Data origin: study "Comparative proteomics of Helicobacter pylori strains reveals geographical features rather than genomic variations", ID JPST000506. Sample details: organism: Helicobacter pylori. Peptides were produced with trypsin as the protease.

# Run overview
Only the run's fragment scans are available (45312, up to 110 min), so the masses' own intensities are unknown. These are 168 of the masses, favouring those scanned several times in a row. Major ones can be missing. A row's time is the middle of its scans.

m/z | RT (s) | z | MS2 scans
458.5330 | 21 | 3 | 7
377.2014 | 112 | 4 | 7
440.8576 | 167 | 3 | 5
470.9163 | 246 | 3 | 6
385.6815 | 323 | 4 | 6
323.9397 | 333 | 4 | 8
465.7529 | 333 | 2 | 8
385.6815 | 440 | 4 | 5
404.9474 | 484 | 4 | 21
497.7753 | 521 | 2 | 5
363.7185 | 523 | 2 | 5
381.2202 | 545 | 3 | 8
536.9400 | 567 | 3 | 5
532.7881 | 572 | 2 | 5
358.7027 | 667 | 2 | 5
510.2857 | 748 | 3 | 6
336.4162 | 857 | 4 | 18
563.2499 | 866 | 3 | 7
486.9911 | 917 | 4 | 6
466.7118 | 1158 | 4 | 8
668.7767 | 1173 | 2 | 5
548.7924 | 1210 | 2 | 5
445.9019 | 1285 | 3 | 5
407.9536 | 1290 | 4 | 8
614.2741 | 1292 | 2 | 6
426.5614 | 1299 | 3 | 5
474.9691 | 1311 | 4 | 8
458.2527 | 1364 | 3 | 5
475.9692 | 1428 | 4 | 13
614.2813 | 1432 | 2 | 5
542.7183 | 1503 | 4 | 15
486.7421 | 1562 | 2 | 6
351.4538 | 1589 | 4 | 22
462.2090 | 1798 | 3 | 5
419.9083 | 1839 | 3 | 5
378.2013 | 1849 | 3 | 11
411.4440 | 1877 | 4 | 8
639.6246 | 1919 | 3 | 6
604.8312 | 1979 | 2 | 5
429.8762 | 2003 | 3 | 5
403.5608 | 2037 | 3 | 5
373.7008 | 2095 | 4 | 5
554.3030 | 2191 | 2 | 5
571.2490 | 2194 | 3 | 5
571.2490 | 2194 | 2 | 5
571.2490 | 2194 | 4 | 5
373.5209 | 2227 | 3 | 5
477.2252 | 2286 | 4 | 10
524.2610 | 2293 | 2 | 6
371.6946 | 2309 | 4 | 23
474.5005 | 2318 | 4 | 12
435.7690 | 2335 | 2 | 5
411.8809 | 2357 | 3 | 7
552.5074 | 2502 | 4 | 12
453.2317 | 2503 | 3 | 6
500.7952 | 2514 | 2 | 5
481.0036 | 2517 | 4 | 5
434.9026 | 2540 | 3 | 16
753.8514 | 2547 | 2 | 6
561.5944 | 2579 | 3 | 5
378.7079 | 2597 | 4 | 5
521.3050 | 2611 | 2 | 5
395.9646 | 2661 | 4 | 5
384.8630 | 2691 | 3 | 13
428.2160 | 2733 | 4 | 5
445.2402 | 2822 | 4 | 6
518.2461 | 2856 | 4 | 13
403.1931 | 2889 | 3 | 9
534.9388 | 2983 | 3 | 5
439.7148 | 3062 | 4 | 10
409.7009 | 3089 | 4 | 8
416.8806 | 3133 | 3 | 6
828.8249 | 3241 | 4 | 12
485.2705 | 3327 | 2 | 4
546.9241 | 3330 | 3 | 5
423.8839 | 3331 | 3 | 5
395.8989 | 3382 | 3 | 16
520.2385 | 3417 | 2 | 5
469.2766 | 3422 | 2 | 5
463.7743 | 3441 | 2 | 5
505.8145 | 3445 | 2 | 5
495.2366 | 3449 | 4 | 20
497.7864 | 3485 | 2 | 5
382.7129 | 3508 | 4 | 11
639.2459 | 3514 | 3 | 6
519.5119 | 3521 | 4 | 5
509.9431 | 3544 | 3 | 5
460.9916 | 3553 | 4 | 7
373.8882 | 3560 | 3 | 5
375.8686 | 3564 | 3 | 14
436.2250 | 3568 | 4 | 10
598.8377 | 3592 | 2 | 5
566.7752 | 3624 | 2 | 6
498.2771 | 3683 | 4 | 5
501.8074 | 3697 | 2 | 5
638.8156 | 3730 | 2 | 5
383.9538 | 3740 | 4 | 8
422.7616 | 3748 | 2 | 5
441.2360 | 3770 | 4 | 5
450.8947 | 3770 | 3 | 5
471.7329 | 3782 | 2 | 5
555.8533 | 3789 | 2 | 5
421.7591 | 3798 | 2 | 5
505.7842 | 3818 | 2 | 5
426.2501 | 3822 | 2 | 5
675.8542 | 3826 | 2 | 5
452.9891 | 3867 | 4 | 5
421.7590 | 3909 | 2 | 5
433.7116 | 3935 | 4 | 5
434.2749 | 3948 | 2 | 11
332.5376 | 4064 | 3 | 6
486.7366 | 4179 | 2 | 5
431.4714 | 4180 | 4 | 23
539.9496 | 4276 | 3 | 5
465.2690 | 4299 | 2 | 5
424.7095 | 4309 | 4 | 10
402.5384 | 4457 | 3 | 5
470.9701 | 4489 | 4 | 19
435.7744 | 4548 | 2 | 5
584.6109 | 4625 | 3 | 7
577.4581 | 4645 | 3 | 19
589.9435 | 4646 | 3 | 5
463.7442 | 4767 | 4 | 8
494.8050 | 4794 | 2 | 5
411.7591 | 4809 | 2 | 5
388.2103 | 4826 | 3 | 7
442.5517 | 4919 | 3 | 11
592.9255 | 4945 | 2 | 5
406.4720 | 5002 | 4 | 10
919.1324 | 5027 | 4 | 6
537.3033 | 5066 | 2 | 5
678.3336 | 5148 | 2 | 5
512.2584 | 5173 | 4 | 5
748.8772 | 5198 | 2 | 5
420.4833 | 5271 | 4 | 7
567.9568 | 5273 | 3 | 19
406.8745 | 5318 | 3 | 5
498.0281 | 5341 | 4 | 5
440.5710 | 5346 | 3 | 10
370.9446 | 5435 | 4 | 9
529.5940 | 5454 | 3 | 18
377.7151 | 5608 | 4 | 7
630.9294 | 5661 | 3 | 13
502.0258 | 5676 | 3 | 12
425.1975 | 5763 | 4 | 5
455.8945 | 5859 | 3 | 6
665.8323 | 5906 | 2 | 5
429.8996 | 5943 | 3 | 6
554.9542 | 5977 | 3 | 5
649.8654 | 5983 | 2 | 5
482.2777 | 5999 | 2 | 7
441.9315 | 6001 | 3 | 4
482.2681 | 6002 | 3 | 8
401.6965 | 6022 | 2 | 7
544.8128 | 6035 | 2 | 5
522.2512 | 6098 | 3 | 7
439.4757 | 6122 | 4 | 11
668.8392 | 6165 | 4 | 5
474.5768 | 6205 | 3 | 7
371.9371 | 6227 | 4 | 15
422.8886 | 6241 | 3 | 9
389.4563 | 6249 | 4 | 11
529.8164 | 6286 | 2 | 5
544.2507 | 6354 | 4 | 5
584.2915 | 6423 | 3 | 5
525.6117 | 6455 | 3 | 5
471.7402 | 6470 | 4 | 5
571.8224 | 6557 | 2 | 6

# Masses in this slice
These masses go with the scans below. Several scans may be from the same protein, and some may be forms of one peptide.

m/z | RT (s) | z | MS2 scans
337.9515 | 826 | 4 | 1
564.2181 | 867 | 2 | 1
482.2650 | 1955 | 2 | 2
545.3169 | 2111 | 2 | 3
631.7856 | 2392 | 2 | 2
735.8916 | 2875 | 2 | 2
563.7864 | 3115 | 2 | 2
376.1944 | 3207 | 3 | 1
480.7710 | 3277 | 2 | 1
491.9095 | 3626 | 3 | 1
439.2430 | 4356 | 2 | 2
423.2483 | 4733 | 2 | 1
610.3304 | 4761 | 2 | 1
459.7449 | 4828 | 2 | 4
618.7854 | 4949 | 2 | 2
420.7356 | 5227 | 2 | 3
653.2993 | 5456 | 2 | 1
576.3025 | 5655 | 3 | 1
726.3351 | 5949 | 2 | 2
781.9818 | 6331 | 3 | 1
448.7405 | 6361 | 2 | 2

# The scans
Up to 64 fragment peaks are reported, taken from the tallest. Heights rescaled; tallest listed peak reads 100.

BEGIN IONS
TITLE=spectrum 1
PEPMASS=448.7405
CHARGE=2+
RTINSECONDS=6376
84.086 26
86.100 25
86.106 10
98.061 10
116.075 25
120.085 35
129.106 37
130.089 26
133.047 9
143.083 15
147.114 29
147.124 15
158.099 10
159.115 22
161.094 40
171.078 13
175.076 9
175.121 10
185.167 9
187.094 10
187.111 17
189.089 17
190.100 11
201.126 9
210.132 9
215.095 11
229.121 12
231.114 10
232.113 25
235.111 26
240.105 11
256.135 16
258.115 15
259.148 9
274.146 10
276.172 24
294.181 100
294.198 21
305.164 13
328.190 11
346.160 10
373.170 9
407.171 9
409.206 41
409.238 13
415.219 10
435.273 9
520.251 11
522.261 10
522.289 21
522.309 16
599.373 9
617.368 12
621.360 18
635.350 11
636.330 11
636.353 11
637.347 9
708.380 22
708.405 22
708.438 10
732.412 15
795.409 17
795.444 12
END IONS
Fragment ions: 147.11 y1+, 294.18 y2+, 409.21 y3+, 522.29 y4+, 621.36 y5+, 708.41 y6+, 795.41 y7+, 189.09 b2+, 276.17 y2-H2O+, 171.08 b2-H2O+, 161.09 a2+, 415.22 internal-SVLD
Possible identities:
1) TSSVLDFK [99%]

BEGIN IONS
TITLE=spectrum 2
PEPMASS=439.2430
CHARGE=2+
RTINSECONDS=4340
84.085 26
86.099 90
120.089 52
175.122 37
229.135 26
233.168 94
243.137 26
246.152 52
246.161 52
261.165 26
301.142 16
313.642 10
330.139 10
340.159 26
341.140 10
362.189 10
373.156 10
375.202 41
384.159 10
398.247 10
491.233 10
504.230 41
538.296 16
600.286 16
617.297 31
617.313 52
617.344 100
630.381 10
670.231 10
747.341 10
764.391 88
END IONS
Fragment ions: 175.12 y1+, 246.15 y2+, 375.20 y3+, 617.31 y5+, 764.39 y6+, 261.17 b2+, 233.17 a2+, 243.14 internal-IE, 86.10 immonium L/I
Possible identities:
1) IFIEEAR [95%]

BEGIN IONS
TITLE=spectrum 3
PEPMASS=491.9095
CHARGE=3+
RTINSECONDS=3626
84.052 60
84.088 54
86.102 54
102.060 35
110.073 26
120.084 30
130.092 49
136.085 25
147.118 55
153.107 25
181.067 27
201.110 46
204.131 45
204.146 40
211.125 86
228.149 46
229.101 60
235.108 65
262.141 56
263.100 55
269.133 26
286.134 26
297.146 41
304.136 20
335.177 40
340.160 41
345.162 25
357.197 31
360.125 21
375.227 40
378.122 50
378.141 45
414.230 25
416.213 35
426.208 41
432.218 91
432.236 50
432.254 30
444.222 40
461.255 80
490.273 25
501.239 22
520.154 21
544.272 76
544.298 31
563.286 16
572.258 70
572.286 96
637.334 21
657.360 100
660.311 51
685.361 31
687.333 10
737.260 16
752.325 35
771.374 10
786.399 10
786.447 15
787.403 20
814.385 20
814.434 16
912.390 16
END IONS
Fragment ions: 204.13 y2+, 335.18 y3+, 432.24 y4+, 660.31 y6+, 228.15 b2+, 444.22 b4+, 572.29 b5+, 685.36 b6+, 340.16 b3-NH3+, 426.21 b4-H2O+
Possible identities:
1) ARESQLEPMPMGK [99%]

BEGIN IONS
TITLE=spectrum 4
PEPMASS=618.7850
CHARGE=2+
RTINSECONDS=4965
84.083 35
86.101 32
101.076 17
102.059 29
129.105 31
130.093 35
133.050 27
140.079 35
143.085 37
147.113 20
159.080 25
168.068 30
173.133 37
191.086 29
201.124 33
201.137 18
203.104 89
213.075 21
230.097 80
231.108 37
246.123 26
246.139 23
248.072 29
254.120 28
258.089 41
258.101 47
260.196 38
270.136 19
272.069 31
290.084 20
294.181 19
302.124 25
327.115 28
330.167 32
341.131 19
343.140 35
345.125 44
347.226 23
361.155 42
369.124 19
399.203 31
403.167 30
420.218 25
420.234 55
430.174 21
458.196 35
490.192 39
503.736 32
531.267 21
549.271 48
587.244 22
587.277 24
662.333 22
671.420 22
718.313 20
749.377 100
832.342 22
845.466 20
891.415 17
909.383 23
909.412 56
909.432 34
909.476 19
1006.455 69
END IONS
Fragment ions: 147.11 y1+, 260.20 y2+, 420.23 y3+, 549.27 y4+, 749.38 y6+, 909.41 y7+, 1006.46 y8+, 503.74 y8++, 531.27 y4-H2O+, 891.42 y7-H2O+, 203.10 a2+, 330.17 internal-SLE, 343.14 internal-C[+57.0215]SL-H2O, 361.16 internal-C[+57.0215]SL, 490.19 internal-C[+57.0215]SLE, 587.24 internal-PC[+57.0215]SLE
Possible identities:
1) TEPC[+57.0215]SLEC[+57.0215]LK [99%]

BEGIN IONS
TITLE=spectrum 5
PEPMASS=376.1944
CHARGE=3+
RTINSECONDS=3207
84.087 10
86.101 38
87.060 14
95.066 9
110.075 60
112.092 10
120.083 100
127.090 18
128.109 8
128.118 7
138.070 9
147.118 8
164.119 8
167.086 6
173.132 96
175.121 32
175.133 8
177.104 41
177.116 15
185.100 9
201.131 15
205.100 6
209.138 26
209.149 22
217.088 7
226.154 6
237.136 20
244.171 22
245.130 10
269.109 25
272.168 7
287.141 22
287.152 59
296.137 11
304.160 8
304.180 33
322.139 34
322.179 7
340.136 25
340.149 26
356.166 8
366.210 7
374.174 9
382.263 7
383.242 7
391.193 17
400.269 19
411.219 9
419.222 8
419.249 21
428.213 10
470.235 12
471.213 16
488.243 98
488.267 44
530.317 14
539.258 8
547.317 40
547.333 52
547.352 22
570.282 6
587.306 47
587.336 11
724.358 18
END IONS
Fragment ions: 175.12 y1+, 304.16 y2+, 391.19 y3+, 488.24 y4+, 587.31 y5+, 428.21 y7++, 374.17 y3-NH3+, 470.24 y4-H2O+, 471.21 y4-NH3+, 570.28 y5-NH3+, 173.13 a2+
Possible identities:
1) SIAMHVPSER [99%]

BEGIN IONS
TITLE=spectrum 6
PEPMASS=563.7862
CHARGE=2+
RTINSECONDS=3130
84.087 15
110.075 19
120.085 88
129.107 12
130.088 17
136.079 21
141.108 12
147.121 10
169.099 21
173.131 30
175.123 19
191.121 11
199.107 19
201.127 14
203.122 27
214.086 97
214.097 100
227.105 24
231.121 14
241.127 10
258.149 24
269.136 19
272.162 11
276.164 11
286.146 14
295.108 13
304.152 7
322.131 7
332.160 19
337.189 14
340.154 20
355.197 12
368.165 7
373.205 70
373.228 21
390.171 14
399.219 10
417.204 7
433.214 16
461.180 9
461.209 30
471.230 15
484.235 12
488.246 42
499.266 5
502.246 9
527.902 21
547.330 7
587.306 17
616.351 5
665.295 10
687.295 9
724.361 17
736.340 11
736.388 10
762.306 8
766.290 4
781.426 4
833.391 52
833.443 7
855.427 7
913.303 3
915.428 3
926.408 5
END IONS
Same neutral mass as scan 5, in a different charge state. The peaks in common include that scan's y1+, y4+ and y5+.
Fragment ions: 175.12 y1+, 488.25 y4+, 587.31 y5+, 724.36 y6+, 855.43 y7+, 201.13 b2+, 272.16 b3+, 736.39 b7+, 286.15 y2-H2O+, 471.23 y4-NH3+, 173.13 a2+
Possible identities:
1) SIAMHVPSER [90%]

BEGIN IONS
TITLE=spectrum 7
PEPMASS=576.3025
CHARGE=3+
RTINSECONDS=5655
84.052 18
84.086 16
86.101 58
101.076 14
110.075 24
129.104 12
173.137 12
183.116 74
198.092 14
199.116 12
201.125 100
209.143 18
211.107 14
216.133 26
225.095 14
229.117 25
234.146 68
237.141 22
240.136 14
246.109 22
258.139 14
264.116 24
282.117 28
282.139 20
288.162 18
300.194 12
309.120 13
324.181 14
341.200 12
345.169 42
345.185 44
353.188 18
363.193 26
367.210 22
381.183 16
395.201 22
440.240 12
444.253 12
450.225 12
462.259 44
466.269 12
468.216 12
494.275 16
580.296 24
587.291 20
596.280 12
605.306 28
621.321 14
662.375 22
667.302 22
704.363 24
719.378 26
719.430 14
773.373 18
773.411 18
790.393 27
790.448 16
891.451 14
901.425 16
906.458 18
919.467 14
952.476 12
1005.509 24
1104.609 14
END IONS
Fragment ions: 234.15 y2+, 363.19 y3+, 462.26 y4+, 662.38 y6+, 1005.51 y10+, 1104.61 y11+, 621.32 y12++, 229.12 b2+, 129.10 y1-H2O+, 216.13 y2-H2O+, 444.25 y4-H2O+, 773.41 y8-NH3+, 211.11 b2-H2O+, 605.31 b6-H2O+, 704.36 b7-H2O+, 919.47 b9-H2O+, 201.13 a2+, 300.19 internal-SLV
Possible identities:
1) EVLGSHVSQAGSLVESK [99%]

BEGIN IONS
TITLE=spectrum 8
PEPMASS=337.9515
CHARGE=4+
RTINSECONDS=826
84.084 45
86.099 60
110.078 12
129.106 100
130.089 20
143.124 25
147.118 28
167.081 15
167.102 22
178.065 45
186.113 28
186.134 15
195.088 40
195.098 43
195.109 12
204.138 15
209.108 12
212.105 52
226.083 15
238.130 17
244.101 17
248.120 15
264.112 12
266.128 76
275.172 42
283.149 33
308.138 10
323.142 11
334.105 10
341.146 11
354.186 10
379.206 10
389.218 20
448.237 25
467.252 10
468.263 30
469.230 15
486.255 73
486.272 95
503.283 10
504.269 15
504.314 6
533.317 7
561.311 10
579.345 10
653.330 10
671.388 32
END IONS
Fragment ions: 204.14 y2+, 275.17 y3+, 389.22 y4+, 195.11 y4++, 486.27 y5+, 671.39 y7+, 195.09 b2+, 266.13 b3+, 379.21 b4+, 130.09 y1-NH3+, 533.32 y11-H2O++, 248.12 b3-H2O+, 448.24 b5-H2O+, 561.31 b6-H2O+, 238.13 a3+, 86.10 immonium L/I
Possible identities:
1) GHALSIVGKPNAGK [99%]

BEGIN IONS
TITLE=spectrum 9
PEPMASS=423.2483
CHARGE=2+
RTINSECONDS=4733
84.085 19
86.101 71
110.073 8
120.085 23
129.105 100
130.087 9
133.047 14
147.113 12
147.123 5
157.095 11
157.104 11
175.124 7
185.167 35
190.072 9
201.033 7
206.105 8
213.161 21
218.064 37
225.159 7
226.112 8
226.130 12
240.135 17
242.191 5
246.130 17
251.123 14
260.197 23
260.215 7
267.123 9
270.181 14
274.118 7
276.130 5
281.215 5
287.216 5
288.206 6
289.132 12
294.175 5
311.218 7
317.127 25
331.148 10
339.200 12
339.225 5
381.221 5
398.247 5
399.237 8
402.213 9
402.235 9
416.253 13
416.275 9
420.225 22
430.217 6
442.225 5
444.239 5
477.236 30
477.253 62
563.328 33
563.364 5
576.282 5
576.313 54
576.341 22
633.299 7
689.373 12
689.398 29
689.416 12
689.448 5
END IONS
Fragment ions: 147.11 y1+, 260.20 y2+, 420.23 y3+, 477.25 y4+, 576.31 y5+, 689.40 y6+, 157.10 b2+, 270.18 b3+, 130.09 y1-NH3+, 402.21 y3-H2O+, 242.19 a3+, 317.13 internal-VGC[+57.0215]
Possible identities:
1) GVLVGC[+57.0215]LK [99%]

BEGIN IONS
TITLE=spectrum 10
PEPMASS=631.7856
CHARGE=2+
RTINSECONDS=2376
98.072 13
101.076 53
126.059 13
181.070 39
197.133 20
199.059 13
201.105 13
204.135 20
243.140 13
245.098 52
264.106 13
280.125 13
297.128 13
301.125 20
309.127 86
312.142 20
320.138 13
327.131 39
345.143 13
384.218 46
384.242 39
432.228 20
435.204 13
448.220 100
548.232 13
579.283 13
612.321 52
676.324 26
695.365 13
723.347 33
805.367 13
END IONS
Fragment ions: 204.14 y2+, 448.22 y4+, 676.32 y6+, 805.37 y7+, 345.14 b3+, 612.32 y6-CH4SO+, 327.13 b3-H2O+
Possible identities:
1) ESQLEPMPM[+15.9949]GK [55%]
2) ESQLEPM[+15.9949]PMGK [45%]
These differ only in where the modification sits.

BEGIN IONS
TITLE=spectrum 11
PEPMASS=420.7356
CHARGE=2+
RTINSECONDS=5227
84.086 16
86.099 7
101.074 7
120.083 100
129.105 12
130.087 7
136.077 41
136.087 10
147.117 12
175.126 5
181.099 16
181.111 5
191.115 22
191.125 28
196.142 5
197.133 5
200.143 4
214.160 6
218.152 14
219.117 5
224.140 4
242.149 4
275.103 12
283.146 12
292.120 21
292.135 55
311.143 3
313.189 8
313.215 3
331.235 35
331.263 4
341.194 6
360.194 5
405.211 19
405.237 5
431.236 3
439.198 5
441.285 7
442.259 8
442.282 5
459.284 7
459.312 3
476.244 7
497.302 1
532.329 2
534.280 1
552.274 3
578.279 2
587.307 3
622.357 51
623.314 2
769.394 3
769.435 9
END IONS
Fragment ions: 218.15 y2+, 331.24 y3+, 459.28 y4+, 622.36 y5+, 769.44 y6+, 623.31 b5+, 130.09 y1-NH3+, 441.29 y4-H2O+, 442.26 y4-NH3+, 191.12 a2+, 242.15 internal-QL, 313.19 internal-QLA, 405.21 internal-YQL, 439.20 internal-FYQ, 86.10 immonium L/I, 120.08 immonium F, 136.08 immonium Y
Possible identities:
1) AFYQLAK [99%]

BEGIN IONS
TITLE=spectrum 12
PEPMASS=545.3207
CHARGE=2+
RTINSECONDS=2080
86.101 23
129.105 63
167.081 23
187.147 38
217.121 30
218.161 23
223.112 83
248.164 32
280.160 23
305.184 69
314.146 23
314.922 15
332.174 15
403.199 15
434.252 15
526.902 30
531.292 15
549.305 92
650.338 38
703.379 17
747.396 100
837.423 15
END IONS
Fragment ions: 305.18 y3+, 549.31 y5+, 650.34 y6+, 747.40 y7+, 531.29 y5-H2O+, 187.15 a2+, 403.20 internal-PFSA
Possible identities:
1) TLKPTPFSAK [90%]

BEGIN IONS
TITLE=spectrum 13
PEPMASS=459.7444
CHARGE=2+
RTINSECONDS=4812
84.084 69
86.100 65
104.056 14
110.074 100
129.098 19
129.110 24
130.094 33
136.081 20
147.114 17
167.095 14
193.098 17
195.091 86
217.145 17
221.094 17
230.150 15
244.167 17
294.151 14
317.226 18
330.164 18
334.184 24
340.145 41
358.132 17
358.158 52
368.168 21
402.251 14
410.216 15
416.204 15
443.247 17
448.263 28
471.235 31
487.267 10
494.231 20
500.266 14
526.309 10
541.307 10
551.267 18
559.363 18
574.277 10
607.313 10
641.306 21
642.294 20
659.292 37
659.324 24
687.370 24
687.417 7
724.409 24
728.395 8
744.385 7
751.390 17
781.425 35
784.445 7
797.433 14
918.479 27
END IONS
Fragment ions: 147.11 y1+, 317.23 y3+, 448.26 y4+, 724.41 y6+, 781.43 y7+, 195.09 b2+, 358.16 b3+, 471.24 b4+, 659.29 b6+, 340.15 b3-H2O+, 167.10 a2+, 330.16 a3+, 104.06 immonium M, 110.07 immonium H
Possible identities:
1) HGYLMGLK [99%]

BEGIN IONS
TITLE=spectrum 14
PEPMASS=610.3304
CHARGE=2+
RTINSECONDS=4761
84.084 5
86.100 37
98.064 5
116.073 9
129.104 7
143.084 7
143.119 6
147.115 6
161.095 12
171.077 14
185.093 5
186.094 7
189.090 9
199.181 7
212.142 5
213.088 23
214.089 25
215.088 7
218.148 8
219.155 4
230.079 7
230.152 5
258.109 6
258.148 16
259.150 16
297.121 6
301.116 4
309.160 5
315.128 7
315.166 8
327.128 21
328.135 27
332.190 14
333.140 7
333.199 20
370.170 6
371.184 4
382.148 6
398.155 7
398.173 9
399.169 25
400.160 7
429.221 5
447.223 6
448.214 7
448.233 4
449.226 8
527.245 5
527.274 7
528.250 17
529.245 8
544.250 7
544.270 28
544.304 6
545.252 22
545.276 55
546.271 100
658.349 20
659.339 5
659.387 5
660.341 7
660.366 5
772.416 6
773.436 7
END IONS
Fragment ions: no assignments
Possible identities: no reliable match

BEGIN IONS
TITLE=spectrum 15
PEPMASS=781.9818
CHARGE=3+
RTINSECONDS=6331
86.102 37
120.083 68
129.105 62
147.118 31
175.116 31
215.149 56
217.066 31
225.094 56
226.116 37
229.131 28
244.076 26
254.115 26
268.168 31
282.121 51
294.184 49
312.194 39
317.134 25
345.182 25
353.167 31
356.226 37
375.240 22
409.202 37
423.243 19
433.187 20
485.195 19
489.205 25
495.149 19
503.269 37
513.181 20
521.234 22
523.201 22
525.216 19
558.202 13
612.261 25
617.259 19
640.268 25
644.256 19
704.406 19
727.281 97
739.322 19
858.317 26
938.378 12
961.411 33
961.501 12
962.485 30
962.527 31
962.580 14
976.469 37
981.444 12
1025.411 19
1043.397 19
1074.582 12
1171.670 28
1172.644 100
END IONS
Fragment ions: 225.09 b2+, 282.12 b3+, 513.18 b5+, 612.26 b6+, 727.28 b7+, 858.32 b8+, 1043.40 b10+, 356.23 y3-H2O+, 1025.41 b10-H2O+, 120.08 immonium F
Possible identities:
1) SHGAC[+57.0215]VDMQGFESC[+57.0215]M[+15.9949]QEQVK [90%]

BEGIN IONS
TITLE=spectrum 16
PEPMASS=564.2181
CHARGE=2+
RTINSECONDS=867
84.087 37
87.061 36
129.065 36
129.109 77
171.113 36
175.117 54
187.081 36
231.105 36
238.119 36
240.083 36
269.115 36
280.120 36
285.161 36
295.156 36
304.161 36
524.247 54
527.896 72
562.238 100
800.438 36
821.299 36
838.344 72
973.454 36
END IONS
Fragment ions: 175.12 y1+, 304.16 y2+, 562.24 y4+, 838.34 y6+
Possible identities:
1) EC[+57.0215]FEEEER [65%]

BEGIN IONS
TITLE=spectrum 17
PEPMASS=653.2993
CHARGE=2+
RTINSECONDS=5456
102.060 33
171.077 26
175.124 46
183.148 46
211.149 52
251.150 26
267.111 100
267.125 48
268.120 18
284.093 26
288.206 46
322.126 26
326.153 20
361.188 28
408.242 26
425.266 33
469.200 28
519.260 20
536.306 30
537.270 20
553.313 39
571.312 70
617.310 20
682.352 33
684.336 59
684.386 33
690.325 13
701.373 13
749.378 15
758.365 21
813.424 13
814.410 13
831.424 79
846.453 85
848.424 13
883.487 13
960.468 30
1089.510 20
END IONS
Fragment ions: 288.21 y2+, 425.27 y3+, 553.31 y4+, 831.42 y6+, 960.47 y7+, 1089.51 y8+, 408.24 y3-NH3+, 814.41 y6-NH3+
Possible identities:
1) ESEEFMQHLR [99%]

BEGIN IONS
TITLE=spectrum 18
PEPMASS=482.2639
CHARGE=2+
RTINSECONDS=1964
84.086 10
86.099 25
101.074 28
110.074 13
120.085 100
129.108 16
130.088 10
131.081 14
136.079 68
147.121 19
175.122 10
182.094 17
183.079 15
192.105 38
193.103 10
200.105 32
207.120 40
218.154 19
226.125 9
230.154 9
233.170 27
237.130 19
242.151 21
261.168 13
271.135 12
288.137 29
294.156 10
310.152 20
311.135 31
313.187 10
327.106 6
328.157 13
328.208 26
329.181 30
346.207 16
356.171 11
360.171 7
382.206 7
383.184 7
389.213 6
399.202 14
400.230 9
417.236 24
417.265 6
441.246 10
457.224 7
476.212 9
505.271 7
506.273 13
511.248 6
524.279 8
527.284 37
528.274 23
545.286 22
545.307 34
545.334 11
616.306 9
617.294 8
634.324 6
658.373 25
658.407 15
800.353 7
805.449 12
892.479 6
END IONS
Fragment ions: 218.15 y2+, 346.21 y3+, 417.24 y4+, 545.31 y5+, 658.37 y6+, 805.45 y7+, 892.48 y8+, 130.09 y1-NH3+, 329.18 y3-NH3+, 528.27 y5-NH3+, 288.14 b3-H2O+, 131.08 a2+
Possible identities:
1) ASFIQAQAK [98%]

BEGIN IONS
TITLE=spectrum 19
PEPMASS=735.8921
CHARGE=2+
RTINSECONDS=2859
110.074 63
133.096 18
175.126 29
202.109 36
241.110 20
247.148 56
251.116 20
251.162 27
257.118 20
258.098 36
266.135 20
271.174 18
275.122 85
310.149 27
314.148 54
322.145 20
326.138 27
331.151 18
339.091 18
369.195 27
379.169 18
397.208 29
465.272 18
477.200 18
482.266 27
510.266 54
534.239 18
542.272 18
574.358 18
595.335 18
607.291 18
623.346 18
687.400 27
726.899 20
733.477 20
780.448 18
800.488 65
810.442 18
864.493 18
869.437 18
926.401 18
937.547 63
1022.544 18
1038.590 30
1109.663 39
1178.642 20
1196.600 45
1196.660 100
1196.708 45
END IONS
Fragment ions: 687.40 y6+, 800.49 y7+, 937.55 y8+, 1038.59 y9+, 1196.66 y11+, 275.12 b2+, 534.24 b5+, 271.17 y2-NH3+, 1178.64 y11-H2O+, 310.15 internal-ATH
Possible identities:
1) HHSATHLLQSALR [90%]

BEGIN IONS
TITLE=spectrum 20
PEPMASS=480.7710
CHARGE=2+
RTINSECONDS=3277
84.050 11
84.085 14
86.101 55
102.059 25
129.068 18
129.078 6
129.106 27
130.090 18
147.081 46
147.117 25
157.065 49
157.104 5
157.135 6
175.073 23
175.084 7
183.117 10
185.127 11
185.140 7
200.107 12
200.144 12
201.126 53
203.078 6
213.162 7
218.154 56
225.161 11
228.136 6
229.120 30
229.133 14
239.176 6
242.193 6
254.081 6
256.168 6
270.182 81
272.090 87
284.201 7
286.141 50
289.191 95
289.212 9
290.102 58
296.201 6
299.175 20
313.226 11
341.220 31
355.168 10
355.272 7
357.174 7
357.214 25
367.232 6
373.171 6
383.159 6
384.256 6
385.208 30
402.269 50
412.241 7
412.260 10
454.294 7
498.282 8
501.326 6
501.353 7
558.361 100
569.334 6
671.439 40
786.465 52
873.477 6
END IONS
Fragment ions: 218.15 y2+, 289.19 y3+, 402.27 y4+, 558.36 y6+, 671.44 y7+, 786.47 y8+, 175.07 b2+, 290.10 b3+, 201.13 y2-NH3+, 272.09 b3-H2O+, 213.16 internal-VI, 229.12 internal-DL, 256.17 internal-IAA, 270.18 internal-LGV, 284.20 internal-VIA, 286.14 internal-DLG, 341.22 internal-GVIA, 373.17 internal-SDLG, 385.21 internal-DLGV
Possible identities:
1) SSDLGVIAAK [99%]

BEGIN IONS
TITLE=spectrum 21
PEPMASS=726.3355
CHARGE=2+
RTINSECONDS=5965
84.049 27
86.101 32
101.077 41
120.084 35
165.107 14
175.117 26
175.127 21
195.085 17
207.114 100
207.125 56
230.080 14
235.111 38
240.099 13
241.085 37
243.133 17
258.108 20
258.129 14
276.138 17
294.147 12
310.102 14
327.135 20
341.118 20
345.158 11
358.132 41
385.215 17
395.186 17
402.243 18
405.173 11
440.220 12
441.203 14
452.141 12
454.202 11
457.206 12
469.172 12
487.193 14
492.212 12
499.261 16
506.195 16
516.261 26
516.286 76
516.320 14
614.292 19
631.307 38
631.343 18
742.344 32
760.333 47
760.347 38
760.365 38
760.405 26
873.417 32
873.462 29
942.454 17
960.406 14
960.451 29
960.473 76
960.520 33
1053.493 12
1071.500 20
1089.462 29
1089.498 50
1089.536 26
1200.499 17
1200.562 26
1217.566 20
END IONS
Fragment ions: 175.12 y1+, 402.24 y3+, 516.29 y4+, 631.31 y5+, 760.37 y6+, 960.47 y8+, 1089.54 y9+, 1217.57 y10+, 235.11 b2+, 492.21 b4+, 385.22 y3-NH3+, 499.26 y4-NH3+, 614.29 y5-NH3+, 742.34 y6-H2O+, 942.45 y8-H2O+, 1071.50 y9-H2O+, 1200.56 y10-NH3+, 345.16 b3-H2O+, 207.11 a2+, 358.13 internal-DNQ, 405.17 internal-FQE, 457.21 internal-DNQV
Possible identities:
1) SFQESLEDNQVR [99%]

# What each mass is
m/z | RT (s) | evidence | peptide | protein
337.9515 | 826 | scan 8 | GHALSIVGKPNAGK | mnmE
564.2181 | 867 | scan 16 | EC[+57.0215]FEEEER (uncertain) | alaS, if the peptide is right
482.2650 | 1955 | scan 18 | ASFIQAQAK | ubiE
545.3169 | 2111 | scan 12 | TLKPTPFSAK | a variant or close relative of fabH
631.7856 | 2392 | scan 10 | ESQLEPMPM[+15.9949]GK (site uncertain) | Cytochrome-c peroxidase (A0AAE7P742)
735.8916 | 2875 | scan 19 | HHSATHLLQSALR | alaS
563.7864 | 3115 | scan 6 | SIAMHVPSER | fabH
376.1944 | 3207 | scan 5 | SIAMHVPSER | fabH
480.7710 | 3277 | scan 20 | SSDLGVIAAK | fabH
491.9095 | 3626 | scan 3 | ARESQLEPMPMGK | Cytochrome-c peroxidase (A0AAE7P742)
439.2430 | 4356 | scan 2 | IFIEEAR | mnmE
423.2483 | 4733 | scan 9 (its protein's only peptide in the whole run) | GVLVGC[+57.0215]LK | fmt (rests on one peptide)
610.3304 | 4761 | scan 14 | not assigned | -
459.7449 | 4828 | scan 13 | HGYLMGLK | alaS
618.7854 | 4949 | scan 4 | TEPC[+57.0215]SLEC[+57.0215]LK | IS701 family transposase (A0A2T6VYK3)
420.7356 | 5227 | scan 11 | AFYQLAK | a variant or close relative of alaS
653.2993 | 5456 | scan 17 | ESEEFMQHLR | ABC transporter ATP-binding protein (A0AAE7ANM6)
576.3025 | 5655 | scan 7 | EVLGSHVSQAGSLVESK | alaS
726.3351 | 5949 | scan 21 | SFQESLEDNQVR | IS701 family transposase (A0A2T6VYK3)
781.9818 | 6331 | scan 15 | SHGAC[+57.0215]VDMQGFESC[+57.0215]M[+15.9949]QEQVK | a variant or close relative of alaS
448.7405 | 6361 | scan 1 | TSSVLDFK | fabH

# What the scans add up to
- Scans 1, 5, 6, 12 and 20: 4 peptides of Beta-ketoacyl-[acyl-carrier-protein] synthase III (fabH, O24994) or of its close relatives.
- Scans 2 and 8: 2 peptides of tRNA modification GTPase MnmE (mnmE, Q9ZJG6). These scans cover residues 162-168 and 224-237 of its 461 residues.
- Scans 3 and 10: 2 peptides of Cytochrome-c peroxidase (HG562_07255, A0AAE7P742). These scans cover residues 28-40 of its 350 residues.
- Scans 4 and 21: 2 peptides of IS701 family transposase (C2R72_00345, A0A2T6VYK3). These scans cover residues 45-54 and 393-404 of its 429 residues.
- Scans 7, 11, 13, 15 and 19: 5 peptides of Alanine--tRNA ligase (alaS, Q9ZJY5) or of its close relatives. Scan 16 may belong here too.